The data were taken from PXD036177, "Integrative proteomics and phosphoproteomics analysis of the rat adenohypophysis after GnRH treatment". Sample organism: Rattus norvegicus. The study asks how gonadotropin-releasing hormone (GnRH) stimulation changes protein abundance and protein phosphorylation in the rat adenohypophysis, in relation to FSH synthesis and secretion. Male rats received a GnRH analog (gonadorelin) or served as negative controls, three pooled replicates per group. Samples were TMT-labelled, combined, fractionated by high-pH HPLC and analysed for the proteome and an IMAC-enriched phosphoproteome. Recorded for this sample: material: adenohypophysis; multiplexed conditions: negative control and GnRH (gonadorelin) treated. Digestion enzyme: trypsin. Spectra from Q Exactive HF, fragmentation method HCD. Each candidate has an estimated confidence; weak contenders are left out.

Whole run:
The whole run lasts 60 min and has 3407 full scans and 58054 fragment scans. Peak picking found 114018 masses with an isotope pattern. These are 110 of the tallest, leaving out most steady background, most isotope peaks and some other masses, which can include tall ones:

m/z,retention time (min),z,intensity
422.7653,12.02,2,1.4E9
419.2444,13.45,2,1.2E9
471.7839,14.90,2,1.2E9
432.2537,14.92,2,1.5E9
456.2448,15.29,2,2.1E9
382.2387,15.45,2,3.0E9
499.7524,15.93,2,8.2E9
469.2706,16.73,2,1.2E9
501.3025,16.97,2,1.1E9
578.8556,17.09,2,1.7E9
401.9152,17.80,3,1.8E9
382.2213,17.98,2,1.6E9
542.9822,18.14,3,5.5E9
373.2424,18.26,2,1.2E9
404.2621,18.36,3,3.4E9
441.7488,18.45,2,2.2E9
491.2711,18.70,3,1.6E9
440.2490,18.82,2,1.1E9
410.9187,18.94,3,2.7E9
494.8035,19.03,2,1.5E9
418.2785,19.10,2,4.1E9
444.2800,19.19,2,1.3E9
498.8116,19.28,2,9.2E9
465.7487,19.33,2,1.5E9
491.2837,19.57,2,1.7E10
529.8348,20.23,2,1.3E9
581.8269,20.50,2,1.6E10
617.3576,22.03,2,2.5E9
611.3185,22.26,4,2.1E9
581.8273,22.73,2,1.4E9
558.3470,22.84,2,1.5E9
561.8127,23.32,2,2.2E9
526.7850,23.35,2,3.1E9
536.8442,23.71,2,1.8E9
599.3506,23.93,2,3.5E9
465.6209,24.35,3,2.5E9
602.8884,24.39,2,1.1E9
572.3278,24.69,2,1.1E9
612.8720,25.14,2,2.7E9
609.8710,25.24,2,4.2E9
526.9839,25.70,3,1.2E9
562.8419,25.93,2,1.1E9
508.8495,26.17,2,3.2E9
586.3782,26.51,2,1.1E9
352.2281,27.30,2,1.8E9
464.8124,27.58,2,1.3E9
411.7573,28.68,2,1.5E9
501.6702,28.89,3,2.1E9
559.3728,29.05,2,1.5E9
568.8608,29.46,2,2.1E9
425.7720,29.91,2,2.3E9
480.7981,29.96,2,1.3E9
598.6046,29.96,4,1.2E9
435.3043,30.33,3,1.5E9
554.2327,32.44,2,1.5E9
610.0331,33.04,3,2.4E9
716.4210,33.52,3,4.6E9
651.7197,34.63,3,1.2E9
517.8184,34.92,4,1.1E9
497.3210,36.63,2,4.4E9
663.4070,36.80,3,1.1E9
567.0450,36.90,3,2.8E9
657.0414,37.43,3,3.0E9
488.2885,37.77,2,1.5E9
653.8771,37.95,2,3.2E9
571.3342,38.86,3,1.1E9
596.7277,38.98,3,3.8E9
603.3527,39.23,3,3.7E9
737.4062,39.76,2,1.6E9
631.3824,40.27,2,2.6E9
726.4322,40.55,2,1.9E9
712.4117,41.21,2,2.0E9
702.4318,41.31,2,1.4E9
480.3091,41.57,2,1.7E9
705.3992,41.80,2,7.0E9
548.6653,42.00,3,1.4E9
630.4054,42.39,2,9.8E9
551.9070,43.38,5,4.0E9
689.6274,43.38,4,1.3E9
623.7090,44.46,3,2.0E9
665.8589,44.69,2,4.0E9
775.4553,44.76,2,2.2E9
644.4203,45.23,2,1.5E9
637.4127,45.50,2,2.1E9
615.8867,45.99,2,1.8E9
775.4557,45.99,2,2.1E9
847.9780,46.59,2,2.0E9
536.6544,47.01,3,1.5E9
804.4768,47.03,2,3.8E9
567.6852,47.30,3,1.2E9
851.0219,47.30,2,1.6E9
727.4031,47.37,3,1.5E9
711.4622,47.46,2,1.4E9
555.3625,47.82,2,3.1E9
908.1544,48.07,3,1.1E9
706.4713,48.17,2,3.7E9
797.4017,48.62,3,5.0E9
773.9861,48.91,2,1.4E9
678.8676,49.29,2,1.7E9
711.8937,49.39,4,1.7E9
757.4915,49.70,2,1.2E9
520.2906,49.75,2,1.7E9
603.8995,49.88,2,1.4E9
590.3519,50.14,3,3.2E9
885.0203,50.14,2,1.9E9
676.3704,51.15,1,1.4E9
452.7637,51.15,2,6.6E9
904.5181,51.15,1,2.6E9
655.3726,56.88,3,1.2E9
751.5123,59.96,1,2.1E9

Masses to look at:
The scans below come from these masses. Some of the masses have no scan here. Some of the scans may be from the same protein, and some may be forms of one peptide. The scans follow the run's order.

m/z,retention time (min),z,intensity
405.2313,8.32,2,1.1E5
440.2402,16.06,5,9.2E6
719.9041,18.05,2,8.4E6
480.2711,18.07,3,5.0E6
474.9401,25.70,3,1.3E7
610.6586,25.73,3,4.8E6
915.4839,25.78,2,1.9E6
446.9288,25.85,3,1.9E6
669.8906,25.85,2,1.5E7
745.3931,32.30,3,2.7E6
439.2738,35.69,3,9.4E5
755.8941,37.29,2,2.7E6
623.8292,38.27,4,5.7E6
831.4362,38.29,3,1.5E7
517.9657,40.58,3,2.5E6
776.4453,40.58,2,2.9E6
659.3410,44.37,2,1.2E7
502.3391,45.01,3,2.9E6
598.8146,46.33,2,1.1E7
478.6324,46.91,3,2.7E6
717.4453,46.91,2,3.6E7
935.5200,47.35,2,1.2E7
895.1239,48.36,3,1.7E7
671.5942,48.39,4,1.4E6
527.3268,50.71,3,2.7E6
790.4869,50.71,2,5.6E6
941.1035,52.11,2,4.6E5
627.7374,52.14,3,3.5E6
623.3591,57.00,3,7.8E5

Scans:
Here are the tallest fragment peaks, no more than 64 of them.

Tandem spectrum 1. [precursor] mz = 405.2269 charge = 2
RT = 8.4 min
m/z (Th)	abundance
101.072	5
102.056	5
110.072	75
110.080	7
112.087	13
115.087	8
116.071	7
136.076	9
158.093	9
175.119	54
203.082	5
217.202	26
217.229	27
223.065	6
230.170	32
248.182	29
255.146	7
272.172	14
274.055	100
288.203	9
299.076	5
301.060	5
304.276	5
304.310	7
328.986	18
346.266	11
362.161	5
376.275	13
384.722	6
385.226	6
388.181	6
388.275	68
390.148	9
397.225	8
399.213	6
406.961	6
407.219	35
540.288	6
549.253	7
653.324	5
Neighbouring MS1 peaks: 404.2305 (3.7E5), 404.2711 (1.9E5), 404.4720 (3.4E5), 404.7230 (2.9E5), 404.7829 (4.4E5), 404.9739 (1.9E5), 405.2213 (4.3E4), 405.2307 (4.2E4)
Identified fragments: no ion series assigned
Rank 1: unidentified

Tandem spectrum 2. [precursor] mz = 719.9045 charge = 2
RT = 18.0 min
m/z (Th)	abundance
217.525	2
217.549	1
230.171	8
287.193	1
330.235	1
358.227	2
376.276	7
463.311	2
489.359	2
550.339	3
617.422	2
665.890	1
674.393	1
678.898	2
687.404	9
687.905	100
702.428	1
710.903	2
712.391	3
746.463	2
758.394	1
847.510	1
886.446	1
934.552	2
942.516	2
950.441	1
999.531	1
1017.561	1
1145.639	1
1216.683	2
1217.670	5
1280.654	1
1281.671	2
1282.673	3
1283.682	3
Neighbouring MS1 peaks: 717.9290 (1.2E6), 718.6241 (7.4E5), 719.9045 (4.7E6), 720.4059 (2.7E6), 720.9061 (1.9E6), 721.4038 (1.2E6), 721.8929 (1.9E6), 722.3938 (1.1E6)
Identified fragments:
376.276: y1 +K[+229.1629]
489.359: y2 +I
617.422: y3 +Q
746.463: y4 +E
847.510: y5 +T
934.552: y6 +S
287.193: b1 +[+229.1629]-G
358.227: b2 +A
950.441: b7
758.394: b6-CH4SO
886.446: b7-CH4SO
999.531: b8-CH4SO
330.235: a2
687.905: prec-CH4SO^2
710.903: prec-H2O^2
230.171: intact tag
Rank 1: [+229.1629]-GAM[+15.9949]STEQIK[+229.1629]
How sure: 0.90
Could also be: none
Protein: Alanine--tRNA ligase, cytoplasmic (Aars1, P50475)

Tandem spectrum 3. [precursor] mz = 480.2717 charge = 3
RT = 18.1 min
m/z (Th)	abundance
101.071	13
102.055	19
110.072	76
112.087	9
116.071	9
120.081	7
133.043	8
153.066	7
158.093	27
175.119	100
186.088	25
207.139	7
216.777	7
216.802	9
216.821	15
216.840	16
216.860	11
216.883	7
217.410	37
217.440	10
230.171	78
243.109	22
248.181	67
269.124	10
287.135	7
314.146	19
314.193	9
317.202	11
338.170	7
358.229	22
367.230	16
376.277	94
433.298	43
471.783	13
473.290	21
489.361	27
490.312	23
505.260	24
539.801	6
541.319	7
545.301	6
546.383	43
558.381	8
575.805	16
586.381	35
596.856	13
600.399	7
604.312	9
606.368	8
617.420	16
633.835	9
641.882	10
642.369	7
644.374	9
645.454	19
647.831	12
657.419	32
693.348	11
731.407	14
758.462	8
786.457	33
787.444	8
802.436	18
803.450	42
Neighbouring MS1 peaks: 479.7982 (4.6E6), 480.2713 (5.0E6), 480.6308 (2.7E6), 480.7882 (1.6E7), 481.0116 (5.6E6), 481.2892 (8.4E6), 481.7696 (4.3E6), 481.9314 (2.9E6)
The same neutral mass as scan 2, at another charge and at about the same time. Shared peaks include scan 2's b2, y1, y2 and y3.
Identified fragments:
376.277: y1 +K[+229.1629]
489.361: y2 +I
617.420: y3 +Q
358.229: b2 +[+229.1629]-GA
693.348: b5 +M[+15.9949]ST
600.399: y3-NH3
101.071: immonium Q
102.055: immonium E
230.171: intact tag
Rank 1: [+229.1629]-GAM[+15.9949]STEQIK[+229.1629]
How sure: 0.99
Could also be: none
Protein: Alanine--tRNA ligase, cytoplasmic (Aars1, P50475)

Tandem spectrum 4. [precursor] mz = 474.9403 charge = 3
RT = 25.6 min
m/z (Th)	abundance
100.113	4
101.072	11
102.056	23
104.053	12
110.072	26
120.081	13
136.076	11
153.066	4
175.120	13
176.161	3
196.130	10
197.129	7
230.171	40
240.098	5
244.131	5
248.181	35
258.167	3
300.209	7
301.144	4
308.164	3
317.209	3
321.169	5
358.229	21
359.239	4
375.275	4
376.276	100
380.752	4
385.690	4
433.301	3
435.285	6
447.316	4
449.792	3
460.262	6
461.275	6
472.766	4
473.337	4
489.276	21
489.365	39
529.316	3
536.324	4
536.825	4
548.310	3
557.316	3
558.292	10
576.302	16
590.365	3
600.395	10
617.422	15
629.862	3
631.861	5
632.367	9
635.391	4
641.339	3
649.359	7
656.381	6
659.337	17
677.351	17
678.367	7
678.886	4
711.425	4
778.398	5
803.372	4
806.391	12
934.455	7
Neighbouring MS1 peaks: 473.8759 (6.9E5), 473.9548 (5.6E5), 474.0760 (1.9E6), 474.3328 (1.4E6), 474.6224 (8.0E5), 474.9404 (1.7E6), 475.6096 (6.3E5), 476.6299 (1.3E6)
Relative to scan 3, this peptide measures about 15.99 Da lighter. The peaks in common include that scan's b2, y1, y2 and y3. Shifted by that mass: that scan's b5 to 677.351.
Identified fragments:
376.276: y1 +K[+229.1629]
489.365: y2 +I
617.422: y3 +Q
358.229: b2 +[+229.1629]-GA
489.276: b3 +M
576.302: b4 +S
677.351: b5 +T
806.391: b6 +E
934.455: b7 +Q
600.395: y3-NH3
558.292: b4-H2O
659.337: b5-H2O
461.275: a3
548.310: a4
649.359: a5
778.398: a6
101.072: immonium Q
102.056: immonium E
104.053: immonium M
230.171: intact tag
Rank 1: [+229.1629]-GAMSTEQIK[+229.1629]
How sure: 0.99
Could also be: none
Protein: Alanine--tRNA ligase, cytoplasmic (Aars1, P50475)

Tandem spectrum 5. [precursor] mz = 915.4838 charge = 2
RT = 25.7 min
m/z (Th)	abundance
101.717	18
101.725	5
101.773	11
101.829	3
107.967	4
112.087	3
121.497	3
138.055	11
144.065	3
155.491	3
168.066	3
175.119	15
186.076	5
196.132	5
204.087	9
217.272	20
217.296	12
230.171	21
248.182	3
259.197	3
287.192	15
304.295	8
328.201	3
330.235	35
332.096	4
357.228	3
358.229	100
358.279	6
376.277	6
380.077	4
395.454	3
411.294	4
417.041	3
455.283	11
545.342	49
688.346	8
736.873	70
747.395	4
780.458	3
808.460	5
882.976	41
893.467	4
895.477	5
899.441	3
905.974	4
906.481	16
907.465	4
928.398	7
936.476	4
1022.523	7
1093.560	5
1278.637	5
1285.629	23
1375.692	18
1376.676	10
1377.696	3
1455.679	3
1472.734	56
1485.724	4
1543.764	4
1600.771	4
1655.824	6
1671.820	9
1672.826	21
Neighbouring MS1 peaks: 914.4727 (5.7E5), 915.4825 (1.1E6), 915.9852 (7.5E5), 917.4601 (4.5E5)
Identified fragments:
175.119: y1 +R
545.342: y5
747.395: y7 +SD
1022.523: y10 +SST
1093.560: y11 +A
1278.637: y13 +GQ
1375.692: y14 +P
688.346: y14^2
1472.734: y15 +P
736.873: y15^2
1543.764: y16 +A
287.192: b1 +[+229.1629]-G
358.229: b2 +A
455.283: b3 +P
808.460: b7
895.477: b8 +S
1285.629: b12
1485.724: b14 +LS
1655.824: b16 +GI
328.201: y3-NH3
1455.679: y15-NH3
259.197: a1
330.235: a2
780.458: a7
906.481: prec-H2O^2
112.087: immonium R-NH3
230.171: intact tag
Rank 1: [+229.1629]-GAPPGQASSTSDLSGIR
How sure: 0.99
Could also be: none
Protein: GDP-D-glucose phosphorylase 1 (Gdpgp1, A0A8I5Y6P3)

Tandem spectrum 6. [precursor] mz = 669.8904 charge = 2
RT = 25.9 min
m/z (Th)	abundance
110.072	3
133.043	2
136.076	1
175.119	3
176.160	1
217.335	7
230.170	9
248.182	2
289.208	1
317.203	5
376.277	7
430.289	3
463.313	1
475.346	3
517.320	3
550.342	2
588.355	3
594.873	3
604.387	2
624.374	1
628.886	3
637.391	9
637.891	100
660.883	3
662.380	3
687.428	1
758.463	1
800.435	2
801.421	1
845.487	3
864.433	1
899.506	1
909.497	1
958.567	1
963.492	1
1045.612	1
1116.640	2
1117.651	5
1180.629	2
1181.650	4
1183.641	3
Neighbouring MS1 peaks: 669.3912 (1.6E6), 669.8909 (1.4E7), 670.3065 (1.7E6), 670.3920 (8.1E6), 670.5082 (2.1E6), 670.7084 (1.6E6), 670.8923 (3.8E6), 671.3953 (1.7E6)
Identified fragments:
376.277: y1 +K[+229.1629]
475.346: y2 +V
604.387: y3 +E
909.497: y6 +SAM[+15.9949]
317.203: b1 +[+229.1629]-S
430.289: b2 +L
517.320: b3 +S
588.355: b4 +A
864.433: b6 +M[+15.9949]E
963.492: b7 +V
687.428: y4-CH4SO
758.463: y5-CH4SO
800.435: b6-CH4SO
899.506: b7-CH4SO
289.208: a1
637.891: prec-CH4SO^2
660.883: prec-H2O^2
230.170: intact tag
Rank 1: [+229.1629]-SLSAM[+15.9949]EVK[+229.1629]
How sure: 0.99
Could also be: none
Protein: Alanine--tRNA ligase, cytoplasmic (Aars1, P50475)

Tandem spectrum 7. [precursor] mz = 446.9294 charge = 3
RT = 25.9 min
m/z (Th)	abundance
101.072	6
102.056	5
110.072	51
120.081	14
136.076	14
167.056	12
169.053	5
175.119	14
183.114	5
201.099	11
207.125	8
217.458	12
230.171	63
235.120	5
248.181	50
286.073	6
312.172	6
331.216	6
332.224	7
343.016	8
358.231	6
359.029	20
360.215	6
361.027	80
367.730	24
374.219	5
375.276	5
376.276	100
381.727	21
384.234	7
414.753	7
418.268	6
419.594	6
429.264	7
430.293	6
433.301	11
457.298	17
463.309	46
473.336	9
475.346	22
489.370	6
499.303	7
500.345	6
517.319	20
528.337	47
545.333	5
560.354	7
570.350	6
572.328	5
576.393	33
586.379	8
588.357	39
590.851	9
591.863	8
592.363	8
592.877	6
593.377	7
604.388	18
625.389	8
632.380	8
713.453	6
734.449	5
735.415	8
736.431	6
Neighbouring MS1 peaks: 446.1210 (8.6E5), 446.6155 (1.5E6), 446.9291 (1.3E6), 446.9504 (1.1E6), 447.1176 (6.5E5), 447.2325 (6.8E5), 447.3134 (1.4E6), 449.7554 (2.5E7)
Same neutral mass as scan 6, at another charge and at about the same time. Recurring here: scan 6's b3, b4, y1, y2 and y3.
Identified fragments:
376.276: y1 +K[+229.1629]
475.346: y2 +V
604.388: y3 +E
517.319: b3 +[+229.1629]-SLS
588.357: b4 +A
586.379: y3-H2O
570.350: b4-H2O
102.056: immonium E
230.171: intact tag
Rank 1: [+229.1629]-SLSAM[+15.9949]EVK[+229.1629]
How sure: 0.99
Could also be: none
Protein: Alanine--tRNA ligase, cytoplasmic (Aars1, P50475)

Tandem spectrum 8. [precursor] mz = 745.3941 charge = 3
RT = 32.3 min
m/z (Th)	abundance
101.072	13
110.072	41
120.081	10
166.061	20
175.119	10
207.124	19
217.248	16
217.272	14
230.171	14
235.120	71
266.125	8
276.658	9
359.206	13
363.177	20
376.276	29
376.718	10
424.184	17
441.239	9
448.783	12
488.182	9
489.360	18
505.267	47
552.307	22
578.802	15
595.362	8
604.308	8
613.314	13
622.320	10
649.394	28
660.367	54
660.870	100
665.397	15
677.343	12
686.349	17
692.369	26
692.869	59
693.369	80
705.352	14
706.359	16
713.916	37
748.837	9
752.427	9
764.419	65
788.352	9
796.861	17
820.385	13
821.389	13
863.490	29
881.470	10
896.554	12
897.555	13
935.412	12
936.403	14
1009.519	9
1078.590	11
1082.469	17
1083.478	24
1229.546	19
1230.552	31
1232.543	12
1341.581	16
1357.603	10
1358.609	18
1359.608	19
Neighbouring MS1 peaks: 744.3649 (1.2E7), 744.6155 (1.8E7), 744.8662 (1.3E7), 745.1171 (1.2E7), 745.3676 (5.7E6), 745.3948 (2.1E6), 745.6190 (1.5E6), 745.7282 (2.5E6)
Identified fragments:
376.276: y1 +K[+229.1629]
489.360: y2 +L
649.394: y3 +C[+57.0215]
764.419: y4 +N[+0.9840]
863.490: y5 +V
1078.590: y7 +SQ
552.307: b3 +[+229.1629]-GQH
276.658: b3^2
665.397: b4 +L
752.427: b5 +S
376.718: b5^2
881.470: b6 +E
441.239: b6^2
1009.519: b7 +Q
505.267: b7^2
578.802: b8^2 +F
622.320: b9^2 +S
686.349: b10^2 +Q
101.072: immonium Q
110.072: immonium H
120.081: immonium F
230.171: intact tag
Rank 1: [+229.1629]-GQHLSEQFSQVN[+0.9840]C[+57.0215]LK[+229.1629]
How sure: 0.99
Could also be: none
Protein: Glutathione S-transferase theta-2 (Gstt2, P30713)

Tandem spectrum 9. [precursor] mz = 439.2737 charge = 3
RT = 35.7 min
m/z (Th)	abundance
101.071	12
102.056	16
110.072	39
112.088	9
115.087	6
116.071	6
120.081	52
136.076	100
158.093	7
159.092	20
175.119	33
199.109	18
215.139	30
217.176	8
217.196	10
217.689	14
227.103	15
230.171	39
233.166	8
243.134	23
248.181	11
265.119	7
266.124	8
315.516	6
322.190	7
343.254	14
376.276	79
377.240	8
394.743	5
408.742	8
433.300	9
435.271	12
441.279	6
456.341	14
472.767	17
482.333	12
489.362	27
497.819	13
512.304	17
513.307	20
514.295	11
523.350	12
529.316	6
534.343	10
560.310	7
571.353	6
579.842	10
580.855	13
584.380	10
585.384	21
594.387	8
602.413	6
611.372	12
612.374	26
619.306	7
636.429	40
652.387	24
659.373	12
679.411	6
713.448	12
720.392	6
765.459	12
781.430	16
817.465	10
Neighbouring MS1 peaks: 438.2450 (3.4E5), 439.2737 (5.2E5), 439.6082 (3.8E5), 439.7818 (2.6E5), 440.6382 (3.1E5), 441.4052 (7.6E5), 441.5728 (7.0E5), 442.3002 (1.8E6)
Identified fragments:
175.119: y1 +R
322.190: y2 +F
435.271: y3 +L
534.343: y4 +V
720.392: y6 +GE
817.465: y7 +P
343.254: b1 +[+229.1629]-I
441.279: b6^2
497.819: b7^2 +L
571.353: b8^2 +F
158.093: y1-NH3
482.333: b2-NH3
765.459: b5-NH3
102.056: immonium E
112.088: immonium R-NH3
120.081: immonium F
230.171: intact tag
Rank 1: [+229.1629]-IRPGEVLFR
How sure: 0.99
Could also be: none
Protein: GDP-D-glucose phosphorylase 1 (Gdpgp1, A0A8I5Y6P3)

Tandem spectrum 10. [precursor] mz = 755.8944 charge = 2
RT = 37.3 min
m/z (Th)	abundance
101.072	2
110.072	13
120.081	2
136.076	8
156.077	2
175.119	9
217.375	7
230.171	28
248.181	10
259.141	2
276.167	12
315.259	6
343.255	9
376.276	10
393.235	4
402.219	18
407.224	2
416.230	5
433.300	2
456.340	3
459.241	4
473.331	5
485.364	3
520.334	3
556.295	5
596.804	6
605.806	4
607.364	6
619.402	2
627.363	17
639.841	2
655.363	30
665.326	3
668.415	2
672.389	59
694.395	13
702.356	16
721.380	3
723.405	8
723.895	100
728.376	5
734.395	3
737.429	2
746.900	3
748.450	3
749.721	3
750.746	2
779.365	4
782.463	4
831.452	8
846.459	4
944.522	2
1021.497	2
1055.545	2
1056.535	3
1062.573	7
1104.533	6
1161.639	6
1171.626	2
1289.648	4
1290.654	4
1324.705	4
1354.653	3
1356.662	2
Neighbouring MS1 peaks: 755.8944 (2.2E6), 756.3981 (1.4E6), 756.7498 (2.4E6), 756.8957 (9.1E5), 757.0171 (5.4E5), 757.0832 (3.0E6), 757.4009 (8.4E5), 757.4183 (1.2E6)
Identified fragments:
175.119: y1 +R
276.167: y2 +T
665.326: y5 +PYE
779.365: y6 +N
1021.497: y8 +IE
343.255: b1 +[+229.1629]-L
846.459: b5
259.141: y2-NH3
1104.533: y9-CH4SO
668.415: b4-CH4SO
782.463: b5-CH4SO
1171.626: b8-CH4SO
315.259: a1
723.895: prec-CH4SO^2
136.076: immonium Y
230.171: intact tag
Rank 1: [+229.1629]-LM[+15.9949]IENPYETR
How sure: 0.90
Could also be: none
Protein: Similar to Unc-119 protein homolog (Retinal protein 4) (RRG4) (Predicted), isoform CRA_a (Unc119b, A6J1W7)
Likely interfering peptide: [+229.1629]-IIYEQEGVYIHSSSGK[+229.1629]/3 at m/z 756.75, with y1 376.276, y2 433.300, b2 456.340, y3 520.334, y4 607.364, b3 619.402, y5 694.395, b4 748.450, y6 831.452, b7 1062.573, b8 1161.639, b9 1324.705

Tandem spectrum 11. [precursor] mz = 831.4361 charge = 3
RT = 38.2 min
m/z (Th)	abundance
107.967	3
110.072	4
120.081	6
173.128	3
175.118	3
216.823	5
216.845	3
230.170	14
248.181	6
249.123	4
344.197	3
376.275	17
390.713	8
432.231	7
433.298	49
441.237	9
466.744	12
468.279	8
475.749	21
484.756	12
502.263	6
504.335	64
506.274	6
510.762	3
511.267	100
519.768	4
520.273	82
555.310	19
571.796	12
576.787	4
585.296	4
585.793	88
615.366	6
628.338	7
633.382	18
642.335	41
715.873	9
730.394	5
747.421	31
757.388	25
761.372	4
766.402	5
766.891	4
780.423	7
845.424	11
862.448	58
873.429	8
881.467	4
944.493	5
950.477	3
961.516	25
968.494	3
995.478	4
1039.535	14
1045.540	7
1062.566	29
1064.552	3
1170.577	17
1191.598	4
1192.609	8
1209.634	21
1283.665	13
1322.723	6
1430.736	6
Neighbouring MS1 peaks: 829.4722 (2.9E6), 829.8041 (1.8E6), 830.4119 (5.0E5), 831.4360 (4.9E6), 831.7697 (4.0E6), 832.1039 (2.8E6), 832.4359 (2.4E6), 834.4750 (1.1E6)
Identified fragments:
376.275: y1 +K[+229.1629]
433.298: y2 +G
504.335: y3 +A
633.382: y4 +E
747.421: y5 +N
862.448: y6 +D
961.516: y7 +V
1062.566: y8 +T
1209.634: y9 +F
1322.723: y10 +L
468.279: b2 +[+229.1629]-TH
555.310: b3 +S
780.423: b5 +PQ
390.713: b5^2
881.467: b6 +T
441.237: b6^2
968.494: b7 +S
484.756: b7^2
1039.535: b8 +A
520.273: b8^2
1170.577: b9 +M
585.793: b9^2
1283.665: b10 +L
642.335: b10^2
1430.736: b11 +F
715.873: b11^2
766.402: b12^2 +T
615.366: y4-H2O
730.394: y5-NH3
845.424: y6-NH3
944.493: y7-NH3
1045.540: y8-NH3
1192.609: y9-NH3
432.231: b6-H2O^2
475.749: b7-H2O^2
511.267: b8-H2O^2
576.787: b9-H2O^2
757.388: b12-H2O^2
249.123: FT internal
110.072: immonium H
120.081: immonium F
230.170: intact tag
Rank 1: [+229.1629]-THSPQTSAMLFTVDNEAGK[+229.1629]
How sure: 0.99
Could also be: none
Protein: Alanine--tRNA ligase, cytoplasmic (Aars1, P50475)

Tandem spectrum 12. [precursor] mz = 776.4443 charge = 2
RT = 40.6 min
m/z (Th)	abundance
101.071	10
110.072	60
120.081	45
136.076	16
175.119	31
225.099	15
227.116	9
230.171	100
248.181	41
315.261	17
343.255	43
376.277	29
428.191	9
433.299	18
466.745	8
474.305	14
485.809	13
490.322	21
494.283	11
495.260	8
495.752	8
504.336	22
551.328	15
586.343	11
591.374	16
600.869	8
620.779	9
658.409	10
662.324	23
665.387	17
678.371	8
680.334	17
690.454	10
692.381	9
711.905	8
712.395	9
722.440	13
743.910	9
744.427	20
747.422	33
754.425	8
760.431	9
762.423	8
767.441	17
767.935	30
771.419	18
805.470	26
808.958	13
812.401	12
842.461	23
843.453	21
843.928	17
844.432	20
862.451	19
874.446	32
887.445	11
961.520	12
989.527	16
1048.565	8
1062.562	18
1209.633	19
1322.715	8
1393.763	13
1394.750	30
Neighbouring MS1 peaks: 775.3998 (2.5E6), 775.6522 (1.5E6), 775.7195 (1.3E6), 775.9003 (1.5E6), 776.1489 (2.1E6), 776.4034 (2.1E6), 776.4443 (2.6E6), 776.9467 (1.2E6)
Relative to scan 11, this peptide measures about 940.41 Da lighter. Shared peaks include that scan's y1, y2, y3, y5, y6, y7, y8 and y9. Moved by the same mass: scan 11's b10 to 343.255 (b1 here), b11 to 490.322 (b2 here).
Identified fragments:
376.277: y1 +K[+229.1629]
433.299: y2 +G
504.336: y3 +A
747.422: y5 +NE
862.451: y6 +D
961.520: y7 +V
1062.562: y8 +T
1209.633: y9 +F
343.255: b1 +[+229.1629]-L
490.322: b2 +F
591.374: b3 +T
805.470: b5 +VD
1048.565: b7 +NE
844.432: y6-H2O
315.261: a1
767.441: prec-H2O^2
767.935: prec-NH3^2
120.081: immonium F
230.171: intact tag
Rank 1: [+229.1629]-LFTVDNEAGK[+229.1629]
How sure: 0.99
Could also be: none
Protein: Alanine--tRNA ligase, cytoplasmic (Aars1, P50475)

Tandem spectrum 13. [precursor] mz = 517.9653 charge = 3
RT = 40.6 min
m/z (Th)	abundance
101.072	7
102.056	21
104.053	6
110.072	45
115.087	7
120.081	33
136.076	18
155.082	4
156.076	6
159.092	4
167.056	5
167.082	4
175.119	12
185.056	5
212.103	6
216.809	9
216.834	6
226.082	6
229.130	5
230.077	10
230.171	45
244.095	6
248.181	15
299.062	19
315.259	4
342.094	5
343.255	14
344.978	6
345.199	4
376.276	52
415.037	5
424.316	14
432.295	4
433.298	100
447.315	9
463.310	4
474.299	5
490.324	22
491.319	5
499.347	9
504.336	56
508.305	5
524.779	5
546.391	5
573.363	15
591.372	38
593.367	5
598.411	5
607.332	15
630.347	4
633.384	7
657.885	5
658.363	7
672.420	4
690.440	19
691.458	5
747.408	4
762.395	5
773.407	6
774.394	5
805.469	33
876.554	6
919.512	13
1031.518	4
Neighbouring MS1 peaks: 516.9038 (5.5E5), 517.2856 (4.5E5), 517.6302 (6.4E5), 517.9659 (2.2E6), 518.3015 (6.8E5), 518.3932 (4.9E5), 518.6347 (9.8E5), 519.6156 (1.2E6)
Same neutral mass as scan 12, at another charge and at about the same time. The peaks in common include that scan's b1, b2, b3, b5, y1, y2 and y3.
Identified fragments:
376.276: y1 +K[+229.1629]
433.298: y2 +G
504.336: y3 +A
633.384: y4 +E
343.255: b1 +[+229.1629]-L
490.324: b2 +F
591.372: b3 +T
690.440: b4 +V
805.469: b5 +D
919.512: b6 +N
573.363: b3-H2O
1031.518: b7-NH3
315.259: a1
226.082: NE-H2O internal
230.077: DN internal
244.095: NE internal
102.056: immonium E
120.081: immonium F
230.171: intact tag
Rank 1: [+229.1629]-LFTVDNEAGK[+229.1629]
How sure: 0.99
Could also be: none
Protein: Alanine--tRNA ligase, cytoplasmic (Aars1, P50475)

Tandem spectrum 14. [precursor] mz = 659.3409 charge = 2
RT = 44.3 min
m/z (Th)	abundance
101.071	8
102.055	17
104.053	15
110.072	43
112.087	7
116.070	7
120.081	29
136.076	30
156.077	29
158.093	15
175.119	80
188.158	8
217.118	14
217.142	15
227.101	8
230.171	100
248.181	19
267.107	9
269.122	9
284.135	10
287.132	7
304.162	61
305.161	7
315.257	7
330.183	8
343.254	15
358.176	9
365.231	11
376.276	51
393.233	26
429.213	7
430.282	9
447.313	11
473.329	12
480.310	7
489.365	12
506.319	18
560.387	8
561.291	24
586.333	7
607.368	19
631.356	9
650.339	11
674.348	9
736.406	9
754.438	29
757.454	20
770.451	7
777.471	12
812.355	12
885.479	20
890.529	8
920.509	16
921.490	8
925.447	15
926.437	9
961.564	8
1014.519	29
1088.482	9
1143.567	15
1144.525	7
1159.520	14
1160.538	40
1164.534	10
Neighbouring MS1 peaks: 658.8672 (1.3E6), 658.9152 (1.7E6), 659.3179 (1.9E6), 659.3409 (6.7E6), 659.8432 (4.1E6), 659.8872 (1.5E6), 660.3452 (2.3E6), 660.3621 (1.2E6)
Identified fragments:
175.119: y1 +R
304.162: y2 +E
812.355: y6
925.447: y7 +L
393.233: b1 +[+229.1629]-Y
506.319: b2 +L
607.368: b3 +T
754.438: b4 +F
885.479: b5 +M
1014.519: b6 +E
1143.567: b7 +E
158.093: y1-NH3
287.132: y2-NH3
650.339: prec-H2O^2
102.055: immonium E
104.053: immonium M
112.087: immonium R-NH3
120.081: immonium F
136.076: immonium Y
230.171: intact tag
Rank 1: [+229.1629]-YLTFMEER
How sure: 0.99
Could also be: none
Protein: AT-rich interaction domain 1B (Arid1b, A0ABK0M6J6)

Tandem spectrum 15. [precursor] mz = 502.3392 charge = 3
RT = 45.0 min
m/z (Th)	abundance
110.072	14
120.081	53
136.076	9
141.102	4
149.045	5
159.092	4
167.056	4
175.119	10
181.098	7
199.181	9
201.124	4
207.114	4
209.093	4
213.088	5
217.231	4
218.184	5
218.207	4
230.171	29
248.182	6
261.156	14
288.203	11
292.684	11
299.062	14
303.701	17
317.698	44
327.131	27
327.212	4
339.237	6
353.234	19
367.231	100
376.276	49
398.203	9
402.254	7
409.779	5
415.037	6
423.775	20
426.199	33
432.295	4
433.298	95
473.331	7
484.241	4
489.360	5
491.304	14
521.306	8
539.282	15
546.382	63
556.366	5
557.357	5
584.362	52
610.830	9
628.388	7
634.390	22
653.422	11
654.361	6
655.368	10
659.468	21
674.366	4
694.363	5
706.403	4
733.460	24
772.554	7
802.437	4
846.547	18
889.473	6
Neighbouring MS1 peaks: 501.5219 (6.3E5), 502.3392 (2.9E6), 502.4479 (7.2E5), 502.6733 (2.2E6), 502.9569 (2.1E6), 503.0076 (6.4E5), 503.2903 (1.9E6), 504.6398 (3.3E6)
Identified fragments:
376.276: y1 +K[+229.1629]
433.298: y2 +G
546.382: y3 +L
659.468: y4 +I
772.554: y5 +L
367.231: b1 +[+229.1629]-H
521.306: b3 +PG
261.156: b3^2
634.390: b4 +L
317.698: b4^2
733.460: b5 +V
846.547: b6 +L
423.775: b6^2
556.366: b9-H2O^2
339.237: a1
110.072: immonium H
230.171: intact tag
Rank 1: [+229.1629]-HPGLVLILGK[+229.1629]
How sure: 0.99
Could also be: none
Protein: AT-rich interaction domain 1B (Arid1b, A0ABK0M6J6)

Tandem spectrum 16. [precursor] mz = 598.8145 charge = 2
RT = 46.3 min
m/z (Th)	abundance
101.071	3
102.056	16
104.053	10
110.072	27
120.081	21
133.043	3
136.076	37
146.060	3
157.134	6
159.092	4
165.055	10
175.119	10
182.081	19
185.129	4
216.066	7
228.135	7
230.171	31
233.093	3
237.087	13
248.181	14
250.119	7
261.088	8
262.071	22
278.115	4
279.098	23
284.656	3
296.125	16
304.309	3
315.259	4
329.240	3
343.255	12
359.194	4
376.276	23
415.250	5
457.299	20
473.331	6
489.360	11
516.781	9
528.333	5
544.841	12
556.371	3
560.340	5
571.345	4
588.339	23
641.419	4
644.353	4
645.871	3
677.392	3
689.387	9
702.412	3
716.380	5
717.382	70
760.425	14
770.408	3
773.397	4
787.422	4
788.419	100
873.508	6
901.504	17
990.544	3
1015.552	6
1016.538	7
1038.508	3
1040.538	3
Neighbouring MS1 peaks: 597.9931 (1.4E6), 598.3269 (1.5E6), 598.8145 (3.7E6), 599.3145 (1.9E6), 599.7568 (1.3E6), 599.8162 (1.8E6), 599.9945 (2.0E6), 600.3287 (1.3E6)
Identified fragments:
182.081: y1 +Y
296.125: y2 +N
343.255: b1 +[+229.1629]-L
457.299: b2 +N
588.339: b3 +M
717.382: b4 +E
788.419: b5 +A
901.504: b6 +I
1015.552: b7 +N
278.115: y2-H2O
279.098: y2-NH3
770.408: b5-H2O
315.259: a1
560.340: a3
689.387: a4
760.425: a5
873.508: a6
157.134: AI-CO internal
185.129: AI internal
228.135: IN internal
261.088: ME internal
102.056: immonium E
104.053: immonium M
136.076: immonium Y
230.171: intact tag
Rank 1: [+229.1629]-LNMEAINY
How sure: 0.99
Could also be: none
Protein: Galectin-1 (Lgals1, P11762)

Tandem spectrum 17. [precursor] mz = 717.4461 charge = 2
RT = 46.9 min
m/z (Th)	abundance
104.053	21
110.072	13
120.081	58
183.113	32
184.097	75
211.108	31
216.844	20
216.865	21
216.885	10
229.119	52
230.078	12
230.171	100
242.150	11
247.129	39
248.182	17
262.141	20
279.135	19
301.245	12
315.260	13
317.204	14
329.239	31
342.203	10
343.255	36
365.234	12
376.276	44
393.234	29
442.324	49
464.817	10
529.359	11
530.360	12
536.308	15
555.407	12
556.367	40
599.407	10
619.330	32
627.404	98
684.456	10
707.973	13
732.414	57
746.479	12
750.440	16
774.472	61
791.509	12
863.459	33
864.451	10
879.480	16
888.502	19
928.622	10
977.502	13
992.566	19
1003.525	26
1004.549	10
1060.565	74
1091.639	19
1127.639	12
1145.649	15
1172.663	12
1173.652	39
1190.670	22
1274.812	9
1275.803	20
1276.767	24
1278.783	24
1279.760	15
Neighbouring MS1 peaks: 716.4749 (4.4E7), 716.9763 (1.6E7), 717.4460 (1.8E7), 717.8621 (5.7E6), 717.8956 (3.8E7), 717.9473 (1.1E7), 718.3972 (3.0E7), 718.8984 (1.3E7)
Identified fragments:
376.276: y1 +K[+229.1629]
536.308: y2 +C[+57.0215]
750.440: y4 +TL
879.480: y5 +E
992.566: y6 +L
1091.639: y7 +V
343.255: b1 +[+229.1629]-L
442.324: b2 +V
555.407: b3 +L
684.456: b4 +E
315.260: a1
230.171: intact tag
Rank 1: [+229.1629]-LVLETLC[+57.0215]K[+229.1629]
How sure: 0.99
Could also be: none
Protein: AT-rich interaction domain 1B (Arid1b, A0ABK0M6J6)

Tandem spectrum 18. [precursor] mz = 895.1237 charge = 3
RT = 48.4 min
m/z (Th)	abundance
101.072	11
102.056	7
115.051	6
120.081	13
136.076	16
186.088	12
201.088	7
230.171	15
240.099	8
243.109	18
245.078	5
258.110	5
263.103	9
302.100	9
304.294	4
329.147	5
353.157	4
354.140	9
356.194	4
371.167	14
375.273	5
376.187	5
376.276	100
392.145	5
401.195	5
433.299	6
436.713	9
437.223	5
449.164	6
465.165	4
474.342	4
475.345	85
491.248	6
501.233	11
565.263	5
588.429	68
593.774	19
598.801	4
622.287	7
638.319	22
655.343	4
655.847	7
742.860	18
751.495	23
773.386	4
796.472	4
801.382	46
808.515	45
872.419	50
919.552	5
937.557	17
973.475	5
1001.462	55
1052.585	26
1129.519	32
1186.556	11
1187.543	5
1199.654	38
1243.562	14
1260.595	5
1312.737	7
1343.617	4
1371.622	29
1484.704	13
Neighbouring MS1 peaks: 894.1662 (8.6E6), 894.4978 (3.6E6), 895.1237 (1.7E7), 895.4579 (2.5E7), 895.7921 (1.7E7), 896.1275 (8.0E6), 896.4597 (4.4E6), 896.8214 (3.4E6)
Identified fragments:
376.276: y1 +K[+229.1629]
475.345: y2 +V
588.429: y3 +L
751.495: y4 +Y
808.515: y5 +G
937.557: y6 +E
1052.585: y7 +D
1199.654: y8 +F
1312.737: y9 +I
491.248: b2 +[+229.1629]-TC[+57.0215]
638.319: b3 +F
801.382: b4 +Y
872.419: b5 +A
1001.462: b6 +E
1129.519: b7 +Q
1243.562: b9 +GG
1371.622: b10 +Q
1484.704: b11 +I
919.552: y6-H2O
773.386: a4
115.051: GG internal
186.088: QG internal
201.088: AE internal
240.099: EQ-H2O internal
243.109: QGG internal
245.078: DE internal
258.110: EQ internal
263.103: FD internal
302.100: DEG internal
329.147: AEQ internal
356.194: GGQI internal
371.167: QGGQ internal
376.187: IFD internal
392.145: FDE internal
449.164: FDEG internal
465.165: DEGY internal
101.072: immonium Q
102.056: immonium E
120.081: immonium F
136.076: immonium Y
230.171: intact tag
Rank 1: [+229.1629]-TC[+57.0215]FYAEQGGQIFDEGYLVK[+229.1629]
How sure: 0.99
Could also be: none
Protein: Alanine--tRNA ligase, cytoplasmic (Aars1, P50475)

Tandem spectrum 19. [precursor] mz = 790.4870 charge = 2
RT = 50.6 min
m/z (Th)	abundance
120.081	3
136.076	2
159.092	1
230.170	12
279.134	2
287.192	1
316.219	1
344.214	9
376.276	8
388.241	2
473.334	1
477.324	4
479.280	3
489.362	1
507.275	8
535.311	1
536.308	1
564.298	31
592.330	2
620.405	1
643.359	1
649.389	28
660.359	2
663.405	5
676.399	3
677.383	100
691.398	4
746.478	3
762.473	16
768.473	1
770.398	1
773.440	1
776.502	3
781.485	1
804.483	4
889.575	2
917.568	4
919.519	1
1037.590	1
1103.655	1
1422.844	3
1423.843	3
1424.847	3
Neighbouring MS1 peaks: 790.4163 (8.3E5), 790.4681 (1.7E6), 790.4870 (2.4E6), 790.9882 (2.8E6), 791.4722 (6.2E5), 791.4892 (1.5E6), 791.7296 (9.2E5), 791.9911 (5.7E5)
Identified fragments:
376.276: y1 +K[+229.1629]
477.324: y2 +T
663.405: y3 +W
889.575: y5 +LL
287.192: b1 +[+229.1629]-G
388.241: b2 +T
535.311: b3 +F
592.330: b4 +G
691.398: b5 +V
804.483: b6 +L
917.568: b7 +L
1103.655: b8 +W
781.485: prec-H2O^2
120.081: immonium F
159.092: immonium W
230.170: intact tag
Rank 1: [+229.1629]-GTFGVLLWTK[+229.1629]
How sure: 0.99
Could also be: none
Protein: Glutathione S-transferase theta-2 (Gstt2, P30713)

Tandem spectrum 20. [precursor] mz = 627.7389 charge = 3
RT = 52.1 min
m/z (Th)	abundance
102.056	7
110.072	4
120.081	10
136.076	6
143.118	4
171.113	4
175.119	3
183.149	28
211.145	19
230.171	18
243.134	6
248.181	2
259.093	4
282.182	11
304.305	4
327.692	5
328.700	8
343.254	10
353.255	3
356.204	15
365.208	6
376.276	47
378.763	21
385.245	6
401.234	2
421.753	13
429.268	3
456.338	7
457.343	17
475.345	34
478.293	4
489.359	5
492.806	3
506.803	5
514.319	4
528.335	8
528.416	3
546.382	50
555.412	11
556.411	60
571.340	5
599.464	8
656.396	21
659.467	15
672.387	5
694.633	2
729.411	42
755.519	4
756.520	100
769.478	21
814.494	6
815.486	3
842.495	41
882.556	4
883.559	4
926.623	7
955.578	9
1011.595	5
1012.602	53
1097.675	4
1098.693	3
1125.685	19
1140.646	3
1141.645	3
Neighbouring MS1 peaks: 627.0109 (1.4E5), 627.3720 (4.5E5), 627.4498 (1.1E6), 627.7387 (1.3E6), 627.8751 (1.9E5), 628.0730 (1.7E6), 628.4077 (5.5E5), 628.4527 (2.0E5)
Identified fragments:
376.276: y1 +K[+229.1629]
475.345: y2 +V
546.382: y3 +A
659.467: y4 +L
756.520: y5 +P
378.763: y5^2
926.623: y7 +GL
401.234: b2 +[+229.1629]-GN
514.319: b3 +I
571.340: b4 +G
672.387: b5 +T
729.411: b6 +G
842.495: b7 +L
955.578: b8 +L
1012.602: b9 +G
1125.685: b10 +L
814.494: a7
143.118: IG-CO internal
171.113: IG internal
183.149: LP-CO internal
211.145: LP internal
282.182: PLA internal
385.245: TGLL internal
230.171: intact tag
Rank 1: [+229.1629]-GNIGTGLLGLPLAVK[+229.1629]
How sure: 0.99
Could also be: none
Protein: Proton-coupled amino acid transporter 1 (Slc36a1, Q924A5)

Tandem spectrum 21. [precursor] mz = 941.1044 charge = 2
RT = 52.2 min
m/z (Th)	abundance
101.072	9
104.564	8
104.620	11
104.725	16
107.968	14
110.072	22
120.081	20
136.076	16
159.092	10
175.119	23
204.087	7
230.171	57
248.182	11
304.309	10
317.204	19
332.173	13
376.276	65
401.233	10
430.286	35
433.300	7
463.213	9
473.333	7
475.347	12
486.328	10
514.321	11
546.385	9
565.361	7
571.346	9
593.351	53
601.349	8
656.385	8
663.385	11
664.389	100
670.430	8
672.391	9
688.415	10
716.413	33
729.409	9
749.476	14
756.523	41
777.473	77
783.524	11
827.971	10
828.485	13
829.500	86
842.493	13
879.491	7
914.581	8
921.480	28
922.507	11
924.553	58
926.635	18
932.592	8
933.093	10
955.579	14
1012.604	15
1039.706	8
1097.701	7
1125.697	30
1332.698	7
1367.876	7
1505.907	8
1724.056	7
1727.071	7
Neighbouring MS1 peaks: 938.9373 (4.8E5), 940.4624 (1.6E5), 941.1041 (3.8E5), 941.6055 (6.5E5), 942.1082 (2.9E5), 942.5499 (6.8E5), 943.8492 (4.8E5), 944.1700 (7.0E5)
Same neutral mass as scan 20, at another charge and at about the same time. Shared peaks include that scan's b8, b9, b10, y1, y2, y3, y5 and y7.
Identified fragments:
376.276: y1 +K[+229.1629]
475.347: y2 +V
546.385: y3 +A
756.523: y5 +PL
926.635: y7 +GL
1039.706: y8 +L
1367.876: y12
401.233: b2 +[+229.1629]-GN
514.321: b3 +I
571.346: b4 +G
672.391: b5 +T
729.409: b6 +G
842.493: b7 +L
955.579: b8 +L
1012.604: b9 +G
1125.697: b10 +L
1505.907: b14
486.328: a3
1097.701: a10
932.592: prec-NH3^2
230.171: intact tag
933.093: prec-NH3^2 iso1
Rank 1: [+229.1629]-GNIGTGLLGLPLAVK[+229.1629]
How sure: 0.99
Could also be: none
Protein: Proton-coupled amino acid transporter 1 (Slc36a1, Q924A5)

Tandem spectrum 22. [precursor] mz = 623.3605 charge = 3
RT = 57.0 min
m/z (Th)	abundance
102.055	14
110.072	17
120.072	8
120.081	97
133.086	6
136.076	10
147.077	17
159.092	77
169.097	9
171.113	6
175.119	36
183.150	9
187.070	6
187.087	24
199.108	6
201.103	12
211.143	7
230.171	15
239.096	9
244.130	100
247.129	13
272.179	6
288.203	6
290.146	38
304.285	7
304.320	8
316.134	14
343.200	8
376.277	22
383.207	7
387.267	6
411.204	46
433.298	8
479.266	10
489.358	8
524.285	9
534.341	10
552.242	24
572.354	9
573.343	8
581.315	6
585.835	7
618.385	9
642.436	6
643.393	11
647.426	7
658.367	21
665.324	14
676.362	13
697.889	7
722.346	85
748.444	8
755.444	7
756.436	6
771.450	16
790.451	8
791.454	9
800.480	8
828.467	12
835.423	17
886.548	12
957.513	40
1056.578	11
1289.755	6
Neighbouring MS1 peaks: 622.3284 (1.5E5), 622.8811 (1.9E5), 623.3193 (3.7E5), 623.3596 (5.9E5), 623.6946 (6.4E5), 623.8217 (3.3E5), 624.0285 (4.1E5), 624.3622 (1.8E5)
Identified fragments:
147.077: y1 +Q
244.130: y2 +P
658.367: b4
771.450: b5 +L
828.467: b6 +G
957.513: b7 +E
1056.578: b8 +V
102.055: immonium E
230.171: intact tag
Rank 1: [+229.1629]-EIADLGEVLATAVIPQ
How sure: 0.80
Could also be: none
Protein: Alanine--tRNA ligase, cytoplasmic (Aars1, P50475), if the peptide is right

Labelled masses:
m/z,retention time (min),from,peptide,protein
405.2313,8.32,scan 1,unassigned,-
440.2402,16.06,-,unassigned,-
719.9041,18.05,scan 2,[+229.1629]-GAM[+15.9949]STEQIK[+229.1629],Aars1
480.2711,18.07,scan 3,[+229.1629]-GAM[+15.9949]STEQIK[+229.1629],Aars1
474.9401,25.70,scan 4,[+229.1629]-GAMSTEQIK[+229.1629],Aars1
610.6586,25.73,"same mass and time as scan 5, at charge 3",[+229.1629]-GAPPGQASSTSDLSGIR,Gdpgp1
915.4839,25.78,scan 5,[+229.1629]-GAPPGQASSTSDLSGIR,Gdpgp1
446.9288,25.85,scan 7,[+229.1629]-SLSAM[+15.9949]EVK[+229.1629],Aars1
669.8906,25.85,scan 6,[+229.1629]-SLSAM[+15.9949]EVK[+229.1629],Aars1
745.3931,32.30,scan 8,[+229.1629]-GQHLSEQFSQVN[+0.9840]C[+57.0215]LK[+229.1629],Gstt2
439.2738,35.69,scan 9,[+229.1629]-IRPGEVLFR,Gdpgp1
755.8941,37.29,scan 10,[+229.1629]-LM[+15.9949]IENPYETR,Unc119b
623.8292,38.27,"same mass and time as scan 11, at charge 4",[+229.1629]-THSPQTSAMLFTVDNEAGK[+229.1629],Aars1
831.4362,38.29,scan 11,[+229.1629]-THSPQTSAMLFTVDNEAGK[+229.1629],Aars1
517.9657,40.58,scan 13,[+229.1629]-LFTVDNEAGK[+229.1629],Aars1
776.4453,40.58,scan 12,[+229.1629]-LFTVDNEAGK[+229.1629],Aars1
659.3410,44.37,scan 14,[+229.1629]-YLTFMEER,Arid1b
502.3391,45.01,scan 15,[+229.1629]-HPGLVLILGK[+229.1629],Arid1b
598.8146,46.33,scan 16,[+229.1629]-LNMEAINY,Lgals1
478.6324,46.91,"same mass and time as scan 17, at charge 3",[+229.1629]-LVLETLC[+57.0215]K[+229.1629],Arid1b
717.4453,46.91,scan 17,[+229.1629]-LVLETLC[+57.0215]K[+229.1629],Arid1b
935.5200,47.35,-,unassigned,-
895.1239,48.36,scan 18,[+229.1629]-TC[+57.0215]FYAEQGGQIFDEGYLVK[+229.1629],Aars1
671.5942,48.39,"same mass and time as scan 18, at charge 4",[+229.1629]-TC[+57.0215]FYAEQGGQIFDEGYLVK[+229.1629],Aars1
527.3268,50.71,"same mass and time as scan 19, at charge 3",[+229.1629]-GTFGVLLWTK[+229.1629],Gstt2
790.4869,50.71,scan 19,[+229.1629]-GTFGVLLWTK[+229.1629],Gstt2
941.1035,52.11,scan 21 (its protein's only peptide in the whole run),[+229.1629]-GNIGTGLLGLPLAVK[+229.1629],Slc36a1 (rests on one peptide)
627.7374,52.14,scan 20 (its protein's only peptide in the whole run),[+229.1629]-GNIGTGLLGLPLAVK[+229.1629],Slc36a1 (rests on one peptide)
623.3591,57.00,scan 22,[+229.1629]-EIADLGEVLATAVIPQ (uncertain),"Aars1, if the peptide is right"

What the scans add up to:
- Scans 2, 3, 4, 6, 7, 11, 12, 13 and 18: 5 peptides of Alanine--tRNA ligase, cytoplasmic (Aars1, P50475). These scans cover residues 532-550, 642-650, 773-780 and 880-898 of its 968 residues. Scan 22 may belong here too.
- Scans 5 and 9: 2 peptides of GDP-D-glucose phosphorylase 1 (Gdpgp1, A0A8I5Y6P3). These scans cover residues 129-137 and 294-310 of its 385 residues.
- Scans 8 and 19: 2 peptides of Glutathione S-transferase theta-2 (Gstt2, P30713). These scans cover residues 38-52 and 108-117 of its 244 residues.
- Scans 14, 15 and 17: 3 peptides of AT-rich interaction domain 1B (Arid1b, A0ABK0M6J6). These scans cover residues 1192-1199, 2094-2103 and 2207-2214 of its 2375 residues.